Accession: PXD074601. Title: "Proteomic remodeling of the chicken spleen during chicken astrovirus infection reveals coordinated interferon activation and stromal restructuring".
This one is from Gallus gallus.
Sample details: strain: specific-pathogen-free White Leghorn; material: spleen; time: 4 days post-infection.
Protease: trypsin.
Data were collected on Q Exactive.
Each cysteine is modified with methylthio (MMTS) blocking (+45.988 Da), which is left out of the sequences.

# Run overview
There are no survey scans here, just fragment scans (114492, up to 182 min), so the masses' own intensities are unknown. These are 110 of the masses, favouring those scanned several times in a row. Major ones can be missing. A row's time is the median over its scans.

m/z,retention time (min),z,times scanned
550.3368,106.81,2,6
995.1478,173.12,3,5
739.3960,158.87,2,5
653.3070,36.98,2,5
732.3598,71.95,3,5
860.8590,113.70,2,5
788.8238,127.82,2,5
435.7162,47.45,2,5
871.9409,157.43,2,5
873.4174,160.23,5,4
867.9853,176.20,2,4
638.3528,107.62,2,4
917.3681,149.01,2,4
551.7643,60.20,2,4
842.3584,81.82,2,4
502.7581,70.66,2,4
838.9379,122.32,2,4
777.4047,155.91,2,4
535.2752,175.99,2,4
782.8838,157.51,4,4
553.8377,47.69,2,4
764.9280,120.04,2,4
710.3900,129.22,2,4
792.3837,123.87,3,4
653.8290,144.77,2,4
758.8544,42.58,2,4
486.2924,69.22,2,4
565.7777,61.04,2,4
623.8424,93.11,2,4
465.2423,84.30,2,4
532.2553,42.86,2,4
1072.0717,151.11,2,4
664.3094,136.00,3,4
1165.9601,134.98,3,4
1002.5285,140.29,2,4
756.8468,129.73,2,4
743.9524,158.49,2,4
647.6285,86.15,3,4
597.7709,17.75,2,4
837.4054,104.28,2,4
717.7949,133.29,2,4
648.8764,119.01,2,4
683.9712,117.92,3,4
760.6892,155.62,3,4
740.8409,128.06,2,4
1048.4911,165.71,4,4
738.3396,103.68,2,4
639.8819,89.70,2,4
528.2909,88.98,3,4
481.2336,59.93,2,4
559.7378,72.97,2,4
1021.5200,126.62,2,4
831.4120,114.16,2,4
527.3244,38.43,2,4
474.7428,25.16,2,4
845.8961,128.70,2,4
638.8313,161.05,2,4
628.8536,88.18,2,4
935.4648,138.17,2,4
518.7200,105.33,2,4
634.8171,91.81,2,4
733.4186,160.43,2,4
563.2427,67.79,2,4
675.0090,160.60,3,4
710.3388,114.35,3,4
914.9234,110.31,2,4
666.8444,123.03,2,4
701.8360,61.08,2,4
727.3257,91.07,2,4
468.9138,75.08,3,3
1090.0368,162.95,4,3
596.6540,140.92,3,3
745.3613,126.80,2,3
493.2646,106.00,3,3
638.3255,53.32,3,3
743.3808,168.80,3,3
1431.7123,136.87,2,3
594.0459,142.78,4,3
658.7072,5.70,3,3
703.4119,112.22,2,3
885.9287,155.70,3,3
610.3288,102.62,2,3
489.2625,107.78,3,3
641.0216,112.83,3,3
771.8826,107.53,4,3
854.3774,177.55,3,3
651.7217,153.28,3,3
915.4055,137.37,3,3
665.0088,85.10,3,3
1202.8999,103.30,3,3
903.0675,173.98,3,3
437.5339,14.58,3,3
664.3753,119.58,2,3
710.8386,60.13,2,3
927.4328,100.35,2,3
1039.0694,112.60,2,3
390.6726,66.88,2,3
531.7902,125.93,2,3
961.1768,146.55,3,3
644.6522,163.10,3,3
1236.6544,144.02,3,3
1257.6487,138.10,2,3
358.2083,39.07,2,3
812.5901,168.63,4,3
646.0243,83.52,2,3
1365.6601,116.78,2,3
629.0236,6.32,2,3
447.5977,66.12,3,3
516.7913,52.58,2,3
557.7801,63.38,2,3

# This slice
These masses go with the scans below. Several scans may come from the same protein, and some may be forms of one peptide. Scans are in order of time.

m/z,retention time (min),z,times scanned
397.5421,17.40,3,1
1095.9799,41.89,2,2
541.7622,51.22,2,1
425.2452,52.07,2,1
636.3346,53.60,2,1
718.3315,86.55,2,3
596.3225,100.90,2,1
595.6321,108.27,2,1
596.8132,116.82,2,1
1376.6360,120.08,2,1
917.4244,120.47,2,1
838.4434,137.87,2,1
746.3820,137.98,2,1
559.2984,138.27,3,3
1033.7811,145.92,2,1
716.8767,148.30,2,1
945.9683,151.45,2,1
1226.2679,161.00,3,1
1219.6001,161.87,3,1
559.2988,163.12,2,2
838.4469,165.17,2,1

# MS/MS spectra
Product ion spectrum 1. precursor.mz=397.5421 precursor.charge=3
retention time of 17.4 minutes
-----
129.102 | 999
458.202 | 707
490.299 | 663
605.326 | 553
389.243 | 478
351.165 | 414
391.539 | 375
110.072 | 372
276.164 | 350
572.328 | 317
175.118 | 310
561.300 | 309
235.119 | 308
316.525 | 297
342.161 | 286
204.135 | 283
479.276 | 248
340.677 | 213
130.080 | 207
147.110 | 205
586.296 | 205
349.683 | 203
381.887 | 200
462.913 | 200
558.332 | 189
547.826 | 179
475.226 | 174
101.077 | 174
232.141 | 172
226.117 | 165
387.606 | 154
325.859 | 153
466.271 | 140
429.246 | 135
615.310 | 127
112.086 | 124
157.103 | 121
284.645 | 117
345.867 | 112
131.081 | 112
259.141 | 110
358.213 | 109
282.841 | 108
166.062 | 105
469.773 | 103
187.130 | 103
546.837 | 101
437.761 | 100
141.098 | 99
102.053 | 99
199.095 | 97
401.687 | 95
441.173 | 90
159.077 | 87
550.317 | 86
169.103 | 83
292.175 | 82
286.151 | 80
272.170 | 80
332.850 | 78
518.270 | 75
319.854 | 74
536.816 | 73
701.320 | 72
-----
Ions assigned: 175.12: y1 +R | 276.16: y2 +T | 490.30: y4 +TL | 605.33: y5 +D | 286.15: b2 +RE | 458.20: b4 +GD | 586.30: b5 +K | 701.32: b6 +D | 351.17: b6++ | 401.69: b7++ +T | 259.14: y2-NH3 | 358.21: y6-H2O++ | 441.17: b4-NH3 | 284.65: b5-H2O++ | 342.16: b6-H2O++ | 391.54: parent-H2O+++ | 112.09: R-NH3 immonium
Putative peptide: REGDKDTLTR [99%]

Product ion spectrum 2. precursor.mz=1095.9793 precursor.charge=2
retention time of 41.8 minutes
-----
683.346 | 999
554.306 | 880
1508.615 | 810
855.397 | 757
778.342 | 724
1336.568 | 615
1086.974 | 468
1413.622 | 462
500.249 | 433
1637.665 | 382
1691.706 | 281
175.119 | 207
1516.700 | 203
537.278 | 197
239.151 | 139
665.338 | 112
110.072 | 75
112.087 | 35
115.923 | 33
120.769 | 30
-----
Ions assigned: 175.12: y1 +R | 554.31: y5 | 683.35: y6 +E | 855.40: y8 +GD | 1413.62: y13 | 1691.71: y15 +YD | 500.25: b4 | 778.34: b6 +YD | 1336.57: b11 | 1508.62: b13 +GD | 1637.67: b14 +E | 537.28: y5-NH3 | 665.34: y6-H2O | 239.15: b2-NH3 | 1086.97: parent-H2O++ | 112.09: R-NH3 immonium
Putative peptide: VREDYDSVEQDGDEPGPQR [90%]

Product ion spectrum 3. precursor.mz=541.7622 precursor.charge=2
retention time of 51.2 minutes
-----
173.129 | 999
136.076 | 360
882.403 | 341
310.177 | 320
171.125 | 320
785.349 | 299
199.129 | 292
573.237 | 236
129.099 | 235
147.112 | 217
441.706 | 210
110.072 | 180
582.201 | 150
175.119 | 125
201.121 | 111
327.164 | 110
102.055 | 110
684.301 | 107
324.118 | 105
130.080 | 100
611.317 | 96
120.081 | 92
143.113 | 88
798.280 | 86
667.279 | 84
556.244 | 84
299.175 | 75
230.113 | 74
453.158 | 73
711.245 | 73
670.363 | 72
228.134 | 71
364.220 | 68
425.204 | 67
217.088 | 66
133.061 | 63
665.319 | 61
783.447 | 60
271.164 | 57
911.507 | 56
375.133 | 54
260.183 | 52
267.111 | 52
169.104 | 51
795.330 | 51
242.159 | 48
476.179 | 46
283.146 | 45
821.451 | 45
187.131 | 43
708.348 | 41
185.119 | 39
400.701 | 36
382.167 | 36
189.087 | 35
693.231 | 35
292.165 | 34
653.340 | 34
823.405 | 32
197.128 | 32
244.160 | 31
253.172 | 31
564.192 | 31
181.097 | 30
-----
Ions assigned: 147.11: y1 +K | 310.18: y2 +Y | 425.20: y3 +D | 556.24: y4 +M | 684.30: y5 +Q | 785.35: y6 +T | 882.40: y7 +P | 441.71: y7++ | 201.12: b2 +SI | 292.17: y2-H2O | 667.28: y5-NH3 | 173.13: a2 | 230.11: int. TQ | 327.16: int. PTQ | 375.13: int. QMD | 476.18: int. TQMD | 573.24: int. PTQMD | 136.08: Y immonium
Putative peptide: SIPTQMDYK [99%]
Likely also present: IIHEDGYSEEECR/3 at m/z 542.56, with 175.12: y1 | 324.12: y2 | 453.16: y3 | 582.20: y4 | 711.25: y5 | 798.28: y6

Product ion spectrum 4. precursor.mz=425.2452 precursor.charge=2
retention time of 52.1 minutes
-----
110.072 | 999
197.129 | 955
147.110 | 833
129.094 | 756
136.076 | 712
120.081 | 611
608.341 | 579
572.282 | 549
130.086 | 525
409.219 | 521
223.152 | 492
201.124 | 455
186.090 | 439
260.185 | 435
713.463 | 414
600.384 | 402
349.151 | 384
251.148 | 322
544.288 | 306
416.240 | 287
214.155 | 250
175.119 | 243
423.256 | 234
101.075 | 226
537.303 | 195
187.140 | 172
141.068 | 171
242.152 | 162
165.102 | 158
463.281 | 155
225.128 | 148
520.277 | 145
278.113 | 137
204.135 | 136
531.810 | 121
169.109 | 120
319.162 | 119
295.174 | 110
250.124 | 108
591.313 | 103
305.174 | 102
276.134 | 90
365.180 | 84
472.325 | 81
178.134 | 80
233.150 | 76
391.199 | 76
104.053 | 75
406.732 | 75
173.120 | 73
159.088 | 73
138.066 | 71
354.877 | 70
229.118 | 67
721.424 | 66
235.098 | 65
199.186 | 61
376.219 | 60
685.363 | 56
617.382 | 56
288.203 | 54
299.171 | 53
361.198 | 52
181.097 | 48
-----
Ions assigned: 147.11: y1 +K | 423.26: y3 +YL | 537.30: y4 +N | 608.34: y5 +A | 721.42: y6 +L | 242.15: b2 +QL | 130.09: y1-NH3 | 520.28: y4-NH3 | 591.31: y5-NH3 | 295.17: b3-H2O | 409.22: b4-H2O | 572.28: b5-H2O | 685.36: b6-H2O | 214.16: a2 | 416.24: parent-H2O++ | 299.17: int. LAN | 349.15: int. ANY | 391.20: int. NYL | 136.08: Y immonium
Putative peptide: QLANYLK [98%]

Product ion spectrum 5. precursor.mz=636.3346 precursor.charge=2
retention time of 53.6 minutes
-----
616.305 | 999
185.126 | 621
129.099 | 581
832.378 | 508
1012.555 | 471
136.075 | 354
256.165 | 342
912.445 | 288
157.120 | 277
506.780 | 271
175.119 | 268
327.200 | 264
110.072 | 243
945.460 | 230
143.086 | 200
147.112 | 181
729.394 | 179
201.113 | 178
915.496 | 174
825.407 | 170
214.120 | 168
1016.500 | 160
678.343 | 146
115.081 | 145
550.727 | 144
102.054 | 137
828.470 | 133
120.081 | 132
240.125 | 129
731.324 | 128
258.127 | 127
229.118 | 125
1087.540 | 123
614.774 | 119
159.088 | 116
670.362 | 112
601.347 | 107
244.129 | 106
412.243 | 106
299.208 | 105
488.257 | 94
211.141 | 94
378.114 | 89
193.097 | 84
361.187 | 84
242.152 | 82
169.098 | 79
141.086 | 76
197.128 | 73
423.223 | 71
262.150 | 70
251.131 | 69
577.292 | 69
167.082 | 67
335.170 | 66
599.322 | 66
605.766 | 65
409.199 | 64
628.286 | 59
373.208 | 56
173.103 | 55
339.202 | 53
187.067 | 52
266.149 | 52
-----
Ions assigned: 175.12: y1 +R | 262.15: y2 +S | 616.31: y6 | 731.32: y7 +D | 832.38: y8 +T | 945.46: y9 +I | 1016.50: y10 +A | 1087.54: y11 +A | 185.13: b2 +LA | 256.17: b3 +A | 327.20: b4 +A | 299.21: a4 | 214.12: int. AAA | 102.05: E immonium
Putative peptide: LAAAITDPAGESR [99%]

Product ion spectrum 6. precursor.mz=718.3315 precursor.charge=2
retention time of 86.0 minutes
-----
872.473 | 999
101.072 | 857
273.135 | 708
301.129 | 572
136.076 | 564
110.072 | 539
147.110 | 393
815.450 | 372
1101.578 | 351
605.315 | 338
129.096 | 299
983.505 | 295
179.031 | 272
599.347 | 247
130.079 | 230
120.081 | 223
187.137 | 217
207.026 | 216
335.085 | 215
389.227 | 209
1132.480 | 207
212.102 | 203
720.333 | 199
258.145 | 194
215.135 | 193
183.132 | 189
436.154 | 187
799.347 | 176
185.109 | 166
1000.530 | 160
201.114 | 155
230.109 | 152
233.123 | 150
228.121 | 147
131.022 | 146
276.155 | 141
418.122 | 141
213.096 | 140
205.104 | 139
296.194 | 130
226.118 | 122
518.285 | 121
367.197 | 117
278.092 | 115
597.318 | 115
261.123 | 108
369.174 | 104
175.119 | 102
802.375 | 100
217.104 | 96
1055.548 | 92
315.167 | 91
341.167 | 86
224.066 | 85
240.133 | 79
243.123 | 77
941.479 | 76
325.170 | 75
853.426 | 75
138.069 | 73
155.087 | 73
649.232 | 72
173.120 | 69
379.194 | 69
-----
Ions assigned: 147.11: y1 +K | 276.16: y2 +E | 518.29: y4 +EL | 605.32: y5 +S | 815.45: y7 +PL | 872.47: y8 +G | 1000.53: y9 +Q | 1101.58: y10 +T | 207.03: b2 +GC | 335.09: b3 +Q | 258.15: y2-H2O | 983.51: y9-NH3 | 418.12: b4-H2O | 179.03: a2 | 101.07: Q immonium
Putative peptide: GCQTQGPLSELEK [99%]

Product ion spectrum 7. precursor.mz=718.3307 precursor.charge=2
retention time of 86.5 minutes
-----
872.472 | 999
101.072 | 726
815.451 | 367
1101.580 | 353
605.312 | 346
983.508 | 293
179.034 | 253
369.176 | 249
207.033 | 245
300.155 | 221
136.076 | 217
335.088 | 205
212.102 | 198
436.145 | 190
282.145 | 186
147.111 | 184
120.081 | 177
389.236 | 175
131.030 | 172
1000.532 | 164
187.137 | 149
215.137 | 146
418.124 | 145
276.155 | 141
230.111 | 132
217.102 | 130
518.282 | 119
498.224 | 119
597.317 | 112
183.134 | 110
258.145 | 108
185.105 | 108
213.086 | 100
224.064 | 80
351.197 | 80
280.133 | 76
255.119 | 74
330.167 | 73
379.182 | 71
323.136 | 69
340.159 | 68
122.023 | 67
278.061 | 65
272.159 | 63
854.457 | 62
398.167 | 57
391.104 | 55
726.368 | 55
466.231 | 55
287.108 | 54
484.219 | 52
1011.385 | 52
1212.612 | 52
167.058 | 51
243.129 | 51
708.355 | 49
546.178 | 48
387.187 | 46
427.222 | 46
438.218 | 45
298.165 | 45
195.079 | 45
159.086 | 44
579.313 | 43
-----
The same precursor as scan 6. The peaks in common include that scan's y1, y2, y4, y5, y7, y8, y9 and y10.
Ions assigned: 147.11: y1 +K | 276.16: y2 +E | 389.24: y3 +L | 518.28: y4 +E | 605.31: y5 +S | 815.45: y7 +PL | 872.47: y8 +G | 1000.53: y9 +Q | 1101.58: y10 +T | 335.09: b3 +GCQ | 258.15: y2-H2O | 854.46: y8-H2O | 983.51: y9-NH3 | 1212.61: y11-NH3 | 418.12: b4-H2O | 546.18: b5-H2O | 179.03: a2 | 212.10: int. QT-H2O | 230.11: int. QT | 278.06: int. CQ | 330.17: int. LSE | 101.07: Q immonium
Putative peptide: GCQTQGPLSELEK [99%]

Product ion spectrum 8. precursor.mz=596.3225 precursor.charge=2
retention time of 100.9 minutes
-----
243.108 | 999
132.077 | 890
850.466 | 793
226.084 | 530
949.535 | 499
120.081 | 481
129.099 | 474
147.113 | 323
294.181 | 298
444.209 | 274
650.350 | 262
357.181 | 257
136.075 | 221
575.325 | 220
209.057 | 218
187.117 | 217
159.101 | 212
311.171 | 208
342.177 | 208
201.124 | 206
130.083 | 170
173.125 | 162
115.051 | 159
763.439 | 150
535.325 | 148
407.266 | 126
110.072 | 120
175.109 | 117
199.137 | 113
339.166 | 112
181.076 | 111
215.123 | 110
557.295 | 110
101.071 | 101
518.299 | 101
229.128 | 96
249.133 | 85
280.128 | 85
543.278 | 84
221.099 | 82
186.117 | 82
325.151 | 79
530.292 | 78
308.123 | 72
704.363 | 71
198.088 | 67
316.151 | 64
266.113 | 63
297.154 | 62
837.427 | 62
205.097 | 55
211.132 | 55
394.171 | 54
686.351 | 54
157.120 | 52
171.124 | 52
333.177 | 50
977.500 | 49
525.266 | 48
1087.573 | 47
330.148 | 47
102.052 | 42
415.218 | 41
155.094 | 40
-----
Ions assigned: 147.11: y1 +K | 294.18: y2 +F | 407.27: y3 +I | 535.33: y4 +Q | 650.35: y5 +D | 763.44: y6 +I | 850.47: y7 +S | 949.54: y8 +V | 243.11: b2 +NQ | 342.18: b3 +V | 518.30: y4-NH3 | 530.29: y9-H2O++ | 226.08: b2-NH3 | 325.15: b3-NH3 | 525.27: b5-NH3 | 201.12: int. SI | 316.15: int. SID | 415.22: int. VSID | 444.21: int. SIDQ | 101.07: Q immonium | 120.08: F immonium
Putative peptide: NQVSIDQIFK [99%]

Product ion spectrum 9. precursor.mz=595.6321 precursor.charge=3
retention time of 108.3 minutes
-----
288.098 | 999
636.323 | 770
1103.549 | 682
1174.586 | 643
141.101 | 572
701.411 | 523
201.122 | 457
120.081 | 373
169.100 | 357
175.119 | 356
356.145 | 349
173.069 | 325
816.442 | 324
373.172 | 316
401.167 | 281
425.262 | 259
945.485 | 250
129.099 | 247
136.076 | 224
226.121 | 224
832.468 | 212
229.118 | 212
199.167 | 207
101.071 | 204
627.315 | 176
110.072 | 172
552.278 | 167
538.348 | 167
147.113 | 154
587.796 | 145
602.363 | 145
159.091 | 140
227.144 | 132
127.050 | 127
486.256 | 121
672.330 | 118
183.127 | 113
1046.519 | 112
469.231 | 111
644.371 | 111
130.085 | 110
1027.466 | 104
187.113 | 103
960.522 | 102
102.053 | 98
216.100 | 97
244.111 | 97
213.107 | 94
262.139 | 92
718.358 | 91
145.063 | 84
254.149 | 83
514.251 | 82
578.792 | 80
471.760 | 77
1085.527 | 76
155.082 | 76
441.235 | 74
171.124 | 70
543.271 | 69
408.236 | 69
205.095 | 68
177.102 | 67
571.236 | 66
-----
Ions assigned: 175.12: y1 +R | 425.26: y3 +HI | 538.35: y4 +I | 701.41: y5 +Y | 816.44: y6 +D | 945.49: y7 +E | 1046.52: y8 +T | 1103.55: y9 +G | 552.28: y9++ | 1174.59: y10 +A | 587.80: y10++ | 636.32: y11++ +P | 401.17: b4 | 514.25: b5 +L | 408.24: y3-NH3 | 543.27: y9-H2O++ | 578.79: y10-H2O++ | 627.32: y11-H2O++ | 145.06: a2 | 373.17: a4 | 486.26: a5 | 201.12: int. DL-CO | 226.12: int. PAG | 229.12: int. DL | 571.24: int. PAGTED | 110.07: H immonium | 136.08: Y immonium
Putative peptide: GDDLLPAGTEDYIHIR [99%]

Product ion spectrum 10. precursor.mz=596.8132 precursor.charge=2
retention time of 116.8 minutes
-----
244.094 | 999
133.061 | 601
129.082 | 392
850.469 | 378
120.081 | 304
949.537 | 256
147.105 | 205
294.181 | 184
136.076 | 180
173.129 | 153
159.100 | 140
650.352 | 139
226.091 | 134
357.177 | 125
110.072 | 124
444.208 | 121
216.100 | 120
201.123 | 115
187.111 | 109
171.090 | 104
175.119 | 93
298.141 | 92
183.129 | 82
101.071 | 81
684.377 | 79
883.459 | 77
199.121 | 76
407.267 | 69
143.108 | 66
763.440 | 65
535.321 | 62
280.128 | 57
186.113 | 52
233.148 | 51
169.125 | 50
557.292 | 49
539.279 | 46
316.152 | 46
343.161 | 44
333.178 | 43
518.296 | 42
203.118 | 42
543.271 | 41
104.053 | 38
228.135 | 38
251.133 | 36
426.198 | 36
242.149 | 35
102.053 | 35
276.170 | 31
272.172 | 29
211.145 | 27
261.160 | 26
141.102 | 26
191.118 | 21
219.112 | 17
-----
Against scan 8, the neutral mass is about 0.98 Da heavier. Shared peaks include that scan's y2, y3, y4, y5, y6, y7 and y8. Shifted by that mass: that scan's b2 to 244.09, b3 to 343.16.
Ions assigned: 294.18: y2 +FK | 407.27: y3 +I | 535.32: y4 +Q | 650.35: y5 +D | 763.44: y6 +I | 850.47: y7 +S | 949.54: y8 +V | 244.09: b2 +N[+0.9840]Q | 343.16: b3 +V | 543.27: b5 +SI | 276.17: y2-H2O | 518.30: y4-NH3 | 216.10: a2 | 173.13: int. SI-CO | 201.12: int. SI | 228.14: int. QV | 242.15: int. QI | 261.16: int. IF | 298.14: int. SID-H2O | 316.15: int. SID | 357.18: int. IDQ | 444.21: int. SIDQ | 101.07: Q immonium | 120.08: F immonium
Putative peptide: N[+0.9840]QVSIDQIFK [85%]; NQ[+0.9840]VSIDQIFK [15%]

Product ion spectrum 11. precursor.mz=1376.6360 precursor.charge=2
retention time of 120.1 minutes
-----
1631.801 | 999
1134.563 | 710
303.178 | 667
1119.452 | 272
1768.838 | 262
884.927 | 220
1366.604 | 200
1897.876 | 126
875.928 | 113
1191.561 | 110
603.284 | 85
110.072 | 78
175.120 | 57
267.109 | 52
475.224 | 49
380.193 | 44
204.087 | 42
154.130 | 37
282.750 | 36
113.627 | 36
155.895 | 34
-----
Ions assigned: 175.12: y1 +R | 303.18: y2 +Q | 475.22: y4 +GD | 603.28: y5 +Q | 1631.80: y14 | 1768.84: y15 +H | 884.93: y15++ | 1897.88: y16 +E | 1134.56: y20++ | 1119.45: b10 | 875.93: y15-H2O++ | 1366.60: parent-H2O++ | 267.11: int. EH | 380.19: int. IEH | 110.07: H immonium
Putative peptide: FACN[+0.9840]GTVIEHPEYGEVIQLQGDQR at M+2 [90%]

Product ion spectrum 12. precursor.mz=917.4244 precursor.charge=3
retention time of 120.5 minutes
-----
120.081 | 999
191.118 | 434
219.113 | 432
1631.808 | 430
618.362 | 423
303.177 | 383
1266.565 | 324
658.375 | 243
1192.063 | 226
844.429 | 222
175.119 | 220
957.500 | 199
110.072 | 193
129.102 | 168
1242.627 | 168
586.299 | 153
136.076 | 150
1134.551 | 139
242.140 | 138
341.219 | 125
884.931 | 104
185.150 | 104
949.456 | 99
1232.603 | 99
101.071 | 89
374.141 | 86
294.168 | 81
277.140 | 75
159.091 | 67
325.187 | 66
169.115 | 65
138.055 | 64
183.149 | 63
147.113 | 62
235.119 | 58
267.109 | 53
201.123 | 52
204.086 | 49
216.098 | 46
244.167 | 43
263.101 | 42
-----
Ions assigned: 175.12: y1 +R | 303.18: y2 +Q | 844.43: y7 | 957.50: y8 +I | 1242.63: y11 +GEV | 1631.81: y14 +PEY | 884.93: y15++ +H | 949.46: y16++ +E | 1134.55: y20++ | 1192.06: y21++ +N[+0.9840] | 1266.57: y22++ +C | 219.11: b2 +FA | 191.12: a2 | 201.12: int. TV | 235.12: int. HP | 267.11: int. EH | 341.22: int. VIQ | 101.07: Q immonium | 110.07: H immonium | 120.08: F immonium | 136.08: Y immonium
Putative peptide: FACN[+0.9840]GTVIEHPEYGEVIQLQGDQR [90%]

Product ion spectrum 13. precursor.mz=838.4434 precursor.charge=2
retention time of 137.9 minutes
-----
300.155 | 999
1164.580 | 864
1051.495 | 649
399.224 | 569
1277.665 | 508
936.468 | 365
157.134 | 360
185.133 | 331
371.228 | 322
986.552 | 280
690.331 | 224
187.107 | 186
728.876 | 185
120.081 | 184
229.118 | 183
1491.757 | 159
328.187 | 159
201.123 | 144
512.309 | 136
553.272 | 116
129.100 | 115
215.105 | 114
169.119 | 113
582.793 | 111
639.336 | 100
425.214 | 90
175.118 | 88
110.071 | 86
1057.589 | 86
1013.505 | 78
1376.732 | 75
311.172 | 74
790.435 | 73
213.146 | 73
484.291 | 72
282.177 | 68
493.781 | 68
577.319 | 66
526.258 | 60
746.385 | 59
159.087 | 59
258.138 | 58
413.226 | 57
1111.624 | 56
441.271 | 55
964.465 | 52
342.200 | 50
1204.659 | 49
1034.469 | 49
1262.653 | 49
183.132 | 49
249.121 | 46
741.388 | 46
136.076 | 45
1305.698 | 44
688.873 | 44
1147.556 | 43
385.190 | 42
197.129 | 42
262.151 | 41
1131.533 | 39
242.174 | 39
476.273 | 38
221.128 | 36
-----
Ions assigned: 175.12: y1 +R | 262.15: y2 +S | 425.21: y3 +Y | 553.27: y4 +Q | 690.33: y5 +H | 936.47: y7 +VF | 1051.50: y8 +D | 1164.58: y9 +I | 582.79: y9++ | 1277.67: y10 +I | 639.34: y10++ | 1376.73: y11 +V | 688.87: y11++ | 1491.76: y12 +D | 746.39: y12++ | 300.16: b3 +AID | 399.22: b4 +V | 512.31: b5 +I | 986.55: b9 | 1034.47: y8-NH3 | 1147.56: y9-NH3 | 157.13: a2 | 371.23: a4 | 187.11: int. DV-CO | 215.11: int. DV | 328.19: int. IDV | 342.20: int. IID | 441.27: int. IDVI | 110.07: H immonium | 120.08: F immonium | 136.08: Y immonium
Putative peptide: AIDVIIDVFHQYSR [99%]
Likely also present: VETGVLKPGMVVTFAPVNVTTEVK/3 at m/z 839.13, with 229.12: b2 | 476.27: y4 | 577.32: y5 | 790.44: y7 | 1057.59: y10 | 1111.62: b11 | 1204.66: y11 | 1305.70: y12

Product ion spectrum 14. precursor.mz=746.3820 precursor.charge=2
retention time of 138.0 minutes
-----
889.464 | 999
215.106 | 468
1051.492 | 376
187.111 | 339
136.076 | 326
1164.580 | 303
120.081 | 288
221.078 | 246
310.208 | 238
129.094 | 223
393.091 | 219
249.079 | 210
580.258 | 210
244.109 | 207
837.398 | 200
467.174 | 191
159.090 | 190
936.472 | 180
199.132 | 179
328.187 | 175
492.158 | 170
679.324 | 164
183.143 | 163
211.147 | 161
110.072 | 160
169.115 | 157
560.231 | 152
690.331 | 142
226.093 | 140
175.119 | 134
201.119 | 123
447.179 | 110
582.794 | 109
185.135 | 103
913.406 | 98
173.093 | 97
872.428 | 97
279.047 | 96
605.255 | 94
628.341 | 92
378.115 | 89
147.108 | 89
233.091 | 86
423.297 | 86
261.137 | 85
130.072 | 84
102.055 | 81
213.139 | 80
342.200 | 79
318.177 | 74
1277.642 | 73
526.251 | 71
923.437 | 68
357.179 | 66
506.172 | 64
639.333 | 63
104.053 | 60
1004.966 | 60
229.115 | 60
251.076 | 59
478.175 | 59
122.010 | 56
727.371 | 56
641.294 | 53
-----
Compared with scan 13, the neutral mass is about 184.12 Da lighter. Recurring here: scan 13's y1, y5, y7, y8, y9, y9++, y10 and y10++. Moved by the same mass: that scan's b4 to 215.11 (b2 here), b5 to 328.19 (b3 here).
Ions assigned: 175.12: y1 +R | 690.33: y5 | 837.40: y6 +F | 936.47: y7 +V | 1051.49: y8 +D | 526.25: y8++ | 1164.58: y9 +I | 582.79: y9++ | 1277.64: y10 +I | 639.33: y10++ | 215.11: b2 +DV | 328.19: b3 +I | 342.20: int. IID | 110.07: H immonium | 120.08: F immonium | 136.08: Y immonium
Putative peptide: DVIIDVFHQYSR [99%]

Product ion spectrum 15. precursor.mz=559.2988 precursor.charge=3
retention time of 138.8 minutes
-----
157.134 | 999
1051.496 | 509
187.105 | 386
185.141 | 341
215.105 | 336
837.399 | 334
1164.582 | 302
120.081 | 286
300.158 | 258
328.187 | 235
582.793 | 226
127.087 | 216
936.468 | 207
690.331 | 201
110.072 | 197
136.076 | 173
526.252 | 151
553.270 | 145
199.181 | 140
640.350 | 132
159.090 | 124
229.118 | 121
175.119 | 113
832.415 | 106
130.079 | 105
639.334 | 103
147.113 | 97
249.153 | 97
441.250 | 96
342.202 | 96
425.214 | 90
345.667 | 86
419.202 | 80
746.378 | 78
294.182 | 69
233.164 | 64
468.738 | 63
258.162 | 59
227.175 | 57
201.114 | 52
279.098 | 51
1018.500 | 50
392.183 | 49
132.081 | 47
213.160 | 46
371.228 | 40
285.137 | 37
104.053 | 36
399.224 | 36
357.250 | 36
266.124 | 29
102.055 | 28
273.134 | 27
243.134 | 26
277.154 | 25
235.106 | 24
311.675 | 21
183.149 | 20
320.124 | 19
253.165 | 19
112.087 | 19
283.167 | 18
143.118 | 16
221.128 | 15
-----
The same neutral mass as scan 13, at another charge. Recurring here: scan 13's y4, y5, y7, y8, y9, y9++, y10++ and y12++.
Ions assigned: 175.12: y1 +R | 425.21: y3 +YS | 553.27: y4 +Q | 690.33: y5 +H | 345.67: y5++ | 837.40: y6 +F | 419.20: y6++ | 936.47: y7 +V | 468.74: y7++ | 1051.50: y8 +D | 526.25: y8++ | 1164.58: y9 +I | 582.79: y9++ | 639.33: y10++ +I | 746.38: y12++ +DV | 300.16: b3 +AID | 399.22: b4 +V | 157.13: a2 | 371.23: a4 | 199.18: int. II-CO | 213.16: int. VI | 215.11: int. DV | 227.18: int. II | 229.12: int. ID | 266.12: int. HQ | 285.14: int. FH | 328.19: int. IDV | 342.20: int. IID | 110.07: H immonium | 112.09: R-NH3 immonium | 120.08: F immonium | 136.08: Y immonium
Putative peptide: AIDVIIDVFHQYSR [99%]

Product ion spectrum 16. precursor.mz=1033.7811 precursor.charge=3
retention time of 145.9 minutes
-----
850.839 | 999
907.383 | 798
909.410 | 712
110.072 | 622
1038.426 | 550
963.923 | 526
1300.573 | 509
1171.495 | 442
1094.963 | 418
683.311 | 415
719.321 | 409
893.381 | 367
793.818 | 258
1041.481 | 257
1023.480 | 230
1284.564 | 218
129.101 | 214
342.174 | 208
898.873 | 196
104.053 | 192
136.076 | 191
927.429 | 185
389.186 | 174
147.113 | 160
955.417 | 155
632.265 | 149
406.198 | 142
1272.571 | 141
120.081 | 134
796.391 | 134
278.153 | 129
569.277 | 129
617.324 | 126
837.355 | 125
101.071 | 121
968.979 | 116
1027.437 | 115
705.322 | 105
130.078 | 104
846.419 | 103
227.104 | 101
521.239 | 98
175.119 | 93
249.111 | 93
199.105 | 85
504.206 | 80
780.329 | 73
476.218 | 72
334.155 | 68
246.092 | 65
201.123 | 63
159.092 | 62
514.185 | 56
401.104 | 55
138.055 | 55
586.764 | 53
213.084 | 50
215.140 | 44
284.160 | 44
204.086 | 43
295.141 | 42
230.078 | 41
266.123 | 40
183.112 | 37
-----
Ions assigned: 147.11: y1 +K | 278.15: y2 +M | 569.28: y4 +YQ | 909.41: y7 +PEN | 1171.50: y9 +CL | 1284.56: y10 +L | 683.31: b6 | 796.39: b7 +L | 927.43: b8 +M | 1041.48: b9 +N | 521.24: b9++ | 586.76: b10++ +M | 1300.57: b11 +Q | 719.32: b12++ +H | 793.82: b13++ +C | 850.84: b14++ +N | 907.38: b15++ +L | 963.92: b16++ +L | 1038.43: b17++ +C | 1094.96: b18++ +L | 129.10: y1-H2O | 389.19: y3-NH3 | 1023.48: b9-H2O | 898.87: b15-NH3++ | 955.42: b16-NH3++ | 1027.44: parent-NH3+++ | 227.10: int. PE | 246.09: int. MN | 266.12: int. QH | 401.10: int. HCN | 504.21: int. PENY | 632.27: int. PENYQ | 101.07: Q immonium | 104.05: M immonium | 110.07: H immonium | 136.08: Y immonium
Putative peptide: NARPEDLMNMQHCNLLCLPENYQMK at M+2 [98%]

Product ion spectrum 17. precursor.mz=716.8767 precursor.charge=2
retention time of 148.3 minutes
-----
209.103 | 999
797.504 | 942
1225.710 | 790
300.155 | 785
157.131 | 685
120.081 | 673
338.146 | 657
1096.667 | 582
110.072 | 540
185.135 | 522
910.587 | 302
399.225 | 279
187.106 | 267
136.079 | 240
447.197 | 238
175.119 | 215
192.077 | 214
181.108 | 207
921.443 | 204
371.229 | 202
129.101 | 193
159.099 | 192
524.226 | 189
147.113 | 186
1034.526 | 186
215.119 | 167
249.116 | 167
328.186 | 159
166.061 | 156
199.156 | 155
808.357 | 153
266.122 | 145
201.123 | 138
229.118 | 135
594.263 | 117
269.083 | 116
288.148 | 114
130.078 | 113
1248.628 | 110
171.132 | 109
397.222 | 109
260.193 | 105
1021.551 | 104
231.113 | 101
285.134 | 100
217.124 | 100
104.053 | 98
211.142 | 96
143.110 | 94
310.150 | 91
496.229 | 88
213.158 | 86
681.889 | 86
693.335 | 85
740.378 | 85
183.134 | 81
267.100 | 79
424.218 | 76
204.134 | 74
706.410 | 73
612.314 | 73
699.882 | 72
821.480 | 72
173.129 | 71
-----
Against scan 13, the neutral mass is about 243.13 Da lighter. Shared peaks include that scan's b3 and b4. Moved by the same mass: that scan's y5 to 447.20 (y3 here), y7 to 693.34 (y5 here), y8 to 808.36 (y6 here), y9 to 921.44 (y7 here), y10 to 1034.53 (y8 here).
Ions assigned: 447.20: y3 +HQY | 594.26: y4 +F | 693.34: y5 +V | 808.36: y6 +D | 921.44: y7 +I | 1034.53: y8 +I | 1248.63: y10 +DV | 300.16: b3 +AID | 399.23: b4 +V | 821.48: b8-H2O | 157.13: a2 | 371.23: a4 | 328.19: int. IDV | 110.07: H immonium | 120.08: F immonium
Putative peptide: AIDVIIDVFHQY [99%]

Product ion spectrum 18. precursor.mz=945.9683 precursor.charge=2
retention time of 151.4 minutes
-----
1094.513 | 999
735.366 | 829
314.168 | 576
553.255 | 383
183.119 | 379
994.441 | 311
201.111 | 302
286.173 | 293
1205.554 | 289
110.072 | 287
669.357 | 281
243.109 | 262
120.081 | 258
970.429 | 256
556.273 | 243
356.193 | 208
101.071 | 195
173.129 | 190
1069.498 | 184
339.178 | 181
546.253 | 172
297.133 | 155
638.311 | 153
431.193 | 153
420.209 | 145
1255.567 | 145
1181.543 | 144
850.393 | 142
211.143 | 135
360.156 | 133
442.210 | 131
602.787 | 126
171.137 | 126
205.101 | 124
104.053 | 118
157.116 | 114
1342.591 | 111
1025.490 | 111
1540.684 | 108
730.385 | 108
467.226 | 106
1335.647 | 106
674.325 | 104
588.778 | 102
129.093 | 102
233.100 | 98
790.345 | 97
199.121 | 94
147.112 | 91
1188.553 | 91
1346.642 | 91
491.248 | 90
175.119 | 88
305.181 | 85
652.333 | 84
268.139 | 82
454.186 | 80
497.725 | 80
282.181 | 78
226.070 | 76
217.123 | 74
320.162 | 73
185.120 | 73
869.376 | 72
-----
Ions assigned: 147.11: y1 +K | 305.18: y3 +AS | 420.21: y4 +D | 491.25: y5 +A | 638.31: y6 +F | 735.37: y7 +P | 850.39: y8 +D | 1094.51: y10 +PF | 1335.65: y12 +LQ | 314.17: b3 +[+42.0106]-SAI | 556.27: b5 +QN | 669.36: b6 +L | 1205.55: y11-NH3 | 602.79: y11-H2O++ | 652.33: b6-NH3 | 286.17: a3 | 243.11: int. QN | 356.19: int. IQN | 360.16: int. PFD | 431.19: int. DPFA | 101.07: Q immonium | 120.08: F immonium
Putative peptide: [+42.0106]-SAIQNLQPFDPFADASK [99%]

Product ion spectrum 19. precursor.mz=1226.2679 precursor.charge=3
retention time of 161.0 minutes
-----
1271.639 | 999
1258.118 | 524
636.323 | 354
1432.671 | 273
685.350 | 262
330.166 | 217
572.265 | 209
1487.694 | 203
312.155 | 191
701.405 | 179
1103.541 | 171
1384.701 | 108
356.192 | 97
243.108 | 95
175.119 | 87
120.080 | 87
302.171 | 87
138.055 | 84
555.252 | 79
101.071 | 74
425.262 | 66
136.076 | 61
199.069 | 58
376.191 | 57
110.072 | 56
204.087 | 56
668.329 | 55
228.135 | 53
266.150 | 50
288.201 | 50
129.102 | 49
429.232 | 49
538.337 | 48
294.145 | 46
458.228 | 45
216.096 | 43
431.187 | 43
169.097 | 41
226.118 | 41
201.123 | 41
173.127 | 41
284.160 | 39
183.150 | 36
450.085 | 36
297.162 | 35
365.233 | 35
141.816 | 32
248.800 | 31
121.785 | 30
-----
Compared with scan 9, the neutral mass is about 1891.91 Da heavier. Shared peaks include that scan's y1, y3, y4, y5, y9 and y11++.
Ions assigned: 175.12: y1 +R | 288.20: y2 +I | 425.26: y3 +H | 538.34: y4 +I | 701.41: y5 +Y | 1103.54: y9 | 1271.64: y11 +PA | 636.32: y11++ | 1384.70: y12 +L | 1258.12: y23++ | 1432.67: y26++ +SFD | 330.17: b3 +[+42.0106]-SSI | 458.23: b4 +Q | 572.27: b5 +N | 685.35: b6 +L | 1487.69: y27-H2O++ | 199.07: b2-H2O | 312.16: b3-H2O | 668.33: b6-NH3 | 302.17: a3 | 169.10: int. PA | 173.13: int. SI-CO | 201.12: int. SI | 216.10: int. QS | 226.12: int. PAG | 228.14: int. NL | 243.11: int. QN | 356.19: int. IQN | 101.07: Q immonium | 110.07: H immonium | 120.08: F immonium | 136.08: Y immonium
Putative peptide: [+42.0106]-SSIQNLQSFDPFADATKGDDLLPAGTEDYIHIR [90%]

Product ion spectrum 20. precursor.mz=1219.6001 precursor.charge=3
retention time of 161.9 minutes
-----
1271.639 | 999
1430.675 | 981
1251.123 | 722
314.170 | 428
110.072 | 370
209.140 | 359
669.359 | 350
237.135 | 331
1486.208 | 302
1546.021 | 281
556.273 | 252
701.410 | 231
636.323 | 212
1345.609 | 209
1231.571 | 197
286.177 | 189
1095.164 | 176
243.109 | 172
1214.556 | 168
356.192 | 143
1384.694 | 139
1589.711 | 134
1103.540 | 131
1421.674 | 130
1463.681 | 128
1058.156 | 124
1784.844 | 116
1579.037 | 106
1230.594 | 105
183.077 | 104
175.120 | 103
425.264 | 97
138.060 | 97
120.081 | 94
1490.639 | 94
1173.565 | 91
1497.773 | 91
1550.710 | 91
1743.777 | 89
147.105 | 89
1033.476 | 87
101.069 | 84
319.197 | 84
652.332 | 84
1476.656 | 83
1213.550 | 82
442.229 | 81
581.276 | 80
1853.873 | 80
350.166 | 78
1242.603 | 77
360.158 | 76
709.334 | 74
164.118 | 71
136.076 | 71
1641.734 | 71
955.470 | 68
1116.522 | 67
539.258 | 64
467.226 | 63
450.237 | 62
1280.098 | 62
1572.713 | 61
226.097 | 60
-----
Compared with scan 18, the neutral mass is about 1765.86 Da heavier. The peaks in common include scan 18's b3, b5 and b6.
Ions assigned: 175.12: y1 +R | 425.26: y3 +HI | 701.41: y5 +YI | 1103.54: y9 | 1271.64: y11 +PA | 636.32: y11++ | 1251.12: y23++ | 1430.68: y26++ +PFD | 314.17: b3 +[+42.0106]-SAI | 442.23: b4 +Q | 556.27: b5 +N | 669.36: b6 +L | 1242.60: y23-NH3++ | 1421.67: y26-H2O++ | 1486.21: y27-NH3++ | 183.08: b2-H2O | 652.33: b6-NH3 | 286.18: a3 | 243.11: int. QN | 356.19: int. IQN | 360.16: int. PFD | 110.07: H immonium | 120.08: F immonium | 136.08: Y immonium
Putative peptide: [+42.0106]-SAIQNLQPFDPFADASKGDDLLPAGTEDYIHIR [90%]

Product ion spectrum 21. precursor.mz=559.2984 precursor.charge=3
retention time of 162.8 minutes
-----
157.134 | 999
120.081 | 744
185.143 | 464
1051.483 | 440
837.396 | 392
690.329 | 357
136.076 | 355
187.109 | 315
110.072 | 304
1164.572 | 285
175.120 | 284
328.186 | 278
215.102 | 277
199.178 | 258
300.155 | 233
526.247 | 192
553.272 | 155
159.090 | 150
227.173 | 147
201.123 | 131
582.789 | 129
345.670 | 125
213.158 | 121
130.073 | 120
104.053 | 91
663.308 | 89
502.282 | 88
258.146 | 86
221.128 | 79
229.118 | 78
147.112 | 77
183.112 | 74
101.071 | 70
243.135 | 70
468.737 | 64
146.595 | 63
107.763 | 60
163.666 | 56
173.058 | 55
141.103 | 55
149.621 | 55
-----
Same neutral mass as scan 13, in a different charge state, but 25 min later. Shared peaks include scan 13's b3, y1, y4, y5, y8, y9 and y9++.
Ions assigned: 175.12: y1 +R | 553.27: y4 +QYS | 690.33: y5 +H | 345.67: y5++ | 837.40: y6 +F | 468.74: y7++ +V | 1051.48: y8 +D | 526.25: y8++ | 1164.57: y9 +I | 582.79: y9++ | 300.16: b3 +AID | 157.13: a2 | 187.11: int. DV-CO | 199.18: int. II-CO | 201.12: int. ID-CO | 213.16: int. VI | 215.10: int. DV | 227.17: int. II | 229.12: int. ID | 328.19: int. IDV | 101.07: Q immonium | 110.07: H immonium | 120.08: F immonium | 136.08: Y immonium
Putative peptide: AIDVIIDVFHQYSR [99%]

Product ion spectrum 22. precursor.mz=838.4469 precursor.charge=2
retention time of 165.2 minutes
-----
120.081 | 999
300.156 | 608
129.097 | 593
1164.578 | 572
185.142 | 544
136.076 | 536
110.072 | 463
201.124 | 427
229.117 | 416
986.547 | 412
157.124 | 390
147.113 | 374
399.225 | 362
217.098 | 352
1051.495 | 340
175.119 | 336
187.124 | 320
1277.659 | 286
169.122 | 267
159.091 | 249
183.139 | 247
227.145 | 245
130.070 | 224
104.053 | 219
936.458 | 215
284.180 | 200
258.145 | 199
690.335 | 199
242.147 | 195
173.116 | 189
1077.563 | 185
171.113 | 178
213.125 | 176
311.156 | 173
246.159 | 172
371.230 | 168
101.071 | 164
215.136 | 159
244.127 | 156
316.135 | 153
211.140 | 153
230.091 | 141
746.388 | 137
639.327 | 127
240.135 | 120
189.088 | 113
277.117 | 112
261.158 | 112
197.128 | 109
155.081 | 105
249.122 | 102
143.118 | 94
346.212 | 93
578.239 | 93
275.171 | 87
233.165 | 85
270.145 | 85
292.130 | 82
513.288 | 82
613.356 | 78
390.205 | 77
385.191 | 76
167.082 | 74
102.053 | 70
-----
Same neutral mass as scan 15, in a different charge state, but 26 min later. Shared peaks include scan 15's b4, y1, y5, y7, y8, y9, y10++ and y12++.
Ions assigned: 175.12: y1 +R | 690.34: y5 | 936.46: y7 +VF | 1051.50: y8 +D | 1164.58: y9 +I | 1277.66: y10 +I | 639.33: y10++ | 746.39: y12++ +DV | 300.16: b3 +AID | 399.23: b4 +V | 986.55: b9 | 371.23: a4 | 101.07: Q immonium | 110.07: H immonium | 120.08: F immonium | 136.08: Y immonium
Putative peptide: AIDVIIDVFHQYSR [99%]

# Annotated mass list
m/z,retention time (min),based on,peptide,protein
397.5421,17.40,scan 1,REGDKDTLTR,Protein MRP-126 (P28318)
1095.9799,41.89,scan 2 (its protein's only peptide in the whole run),VREDYDSVEQDGDEPGPQR,RBM8A (rests on one peptide)
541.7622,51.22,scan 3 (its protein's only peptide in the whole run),SIPTQMDYK,Signal peptidase complex subunit 1 (A0A8V1A741) (rests on one peptide)
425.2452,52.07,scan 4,QLANYLK,Protein MRP-126 (P28318)
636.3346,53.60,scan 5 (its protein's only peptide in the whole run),LAAAITDPAGESR,IRAK4 (rests on one peptide)
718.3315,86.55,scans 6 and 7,GCQTQGPLSELEK,Protein MRP-126 (P28318)
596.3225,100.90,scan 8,NQVSIDQIFK,Protein MRP-126 (P28318)
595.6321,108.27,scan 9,GDDLLPAGTEDYIHIR,EIF1
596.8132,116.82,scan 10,N[+0.9840]QVSIDQIFK (site uncertain),Protein MRP-126 (P28318)
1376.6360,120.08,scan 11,FACN[+0.9840]GTVIEHPEYGEVIQLQGDQR at M+2,EIF1
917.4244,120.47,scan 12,FACN[+0.9840]GTVIEHPEYGEVIQLQGDQR,EIF1
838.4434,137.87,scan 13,AIDVIIDVFHQYSR,Protein MRP-126 (P28318)
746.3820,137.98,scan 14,DVIIDVFHQYSR,Protein MRP-126 (P28318)
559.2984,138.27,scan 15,AIDVIIDVFHQYSR,Protein MRP-126 (P28318)
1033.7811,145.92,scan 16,NARPEDLMNMQHCNLLCLPENYQMK at M+2,NAA10
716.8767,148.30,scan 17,AIDVIIDVFHQY,Protein MRP-126 (P28318)
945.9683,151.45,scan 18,[+42.0106]-SAIQNLQPFDPFADASK,EIF1
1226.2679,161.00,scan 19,[+42.0106]-SSIQNLQSFDPFADATKGDDLLPAGTEDYIHIR,a variant or close relative of EIF1
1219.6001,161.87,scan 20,[+42.0106]-SAIQNLQPFDPFADASKGDDLLPAGTEDYIHIR,EIF1
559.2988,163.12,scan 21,AIDVIIDVFHQYSR,Protein MRP-126 (P28318)
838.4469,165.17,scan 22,AIDVIIDVFHQYSR,Protein MRP-126 (P28318)

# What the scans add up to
- Scans 1, 4, 6, 7, 8, 10, 13, 14, 15, 17, 21 and 22: 7 peptides of Protein MRP-126 (P28318). These scans cover residues 4-40, 50-56 and 60-69 of its 119 residues.
- Scans 9, 11, 12, 18, 19 and 20: 5 peptides of Eukaryotic translation initiation factor 1 (EIF1, P51971) or of its close relatives.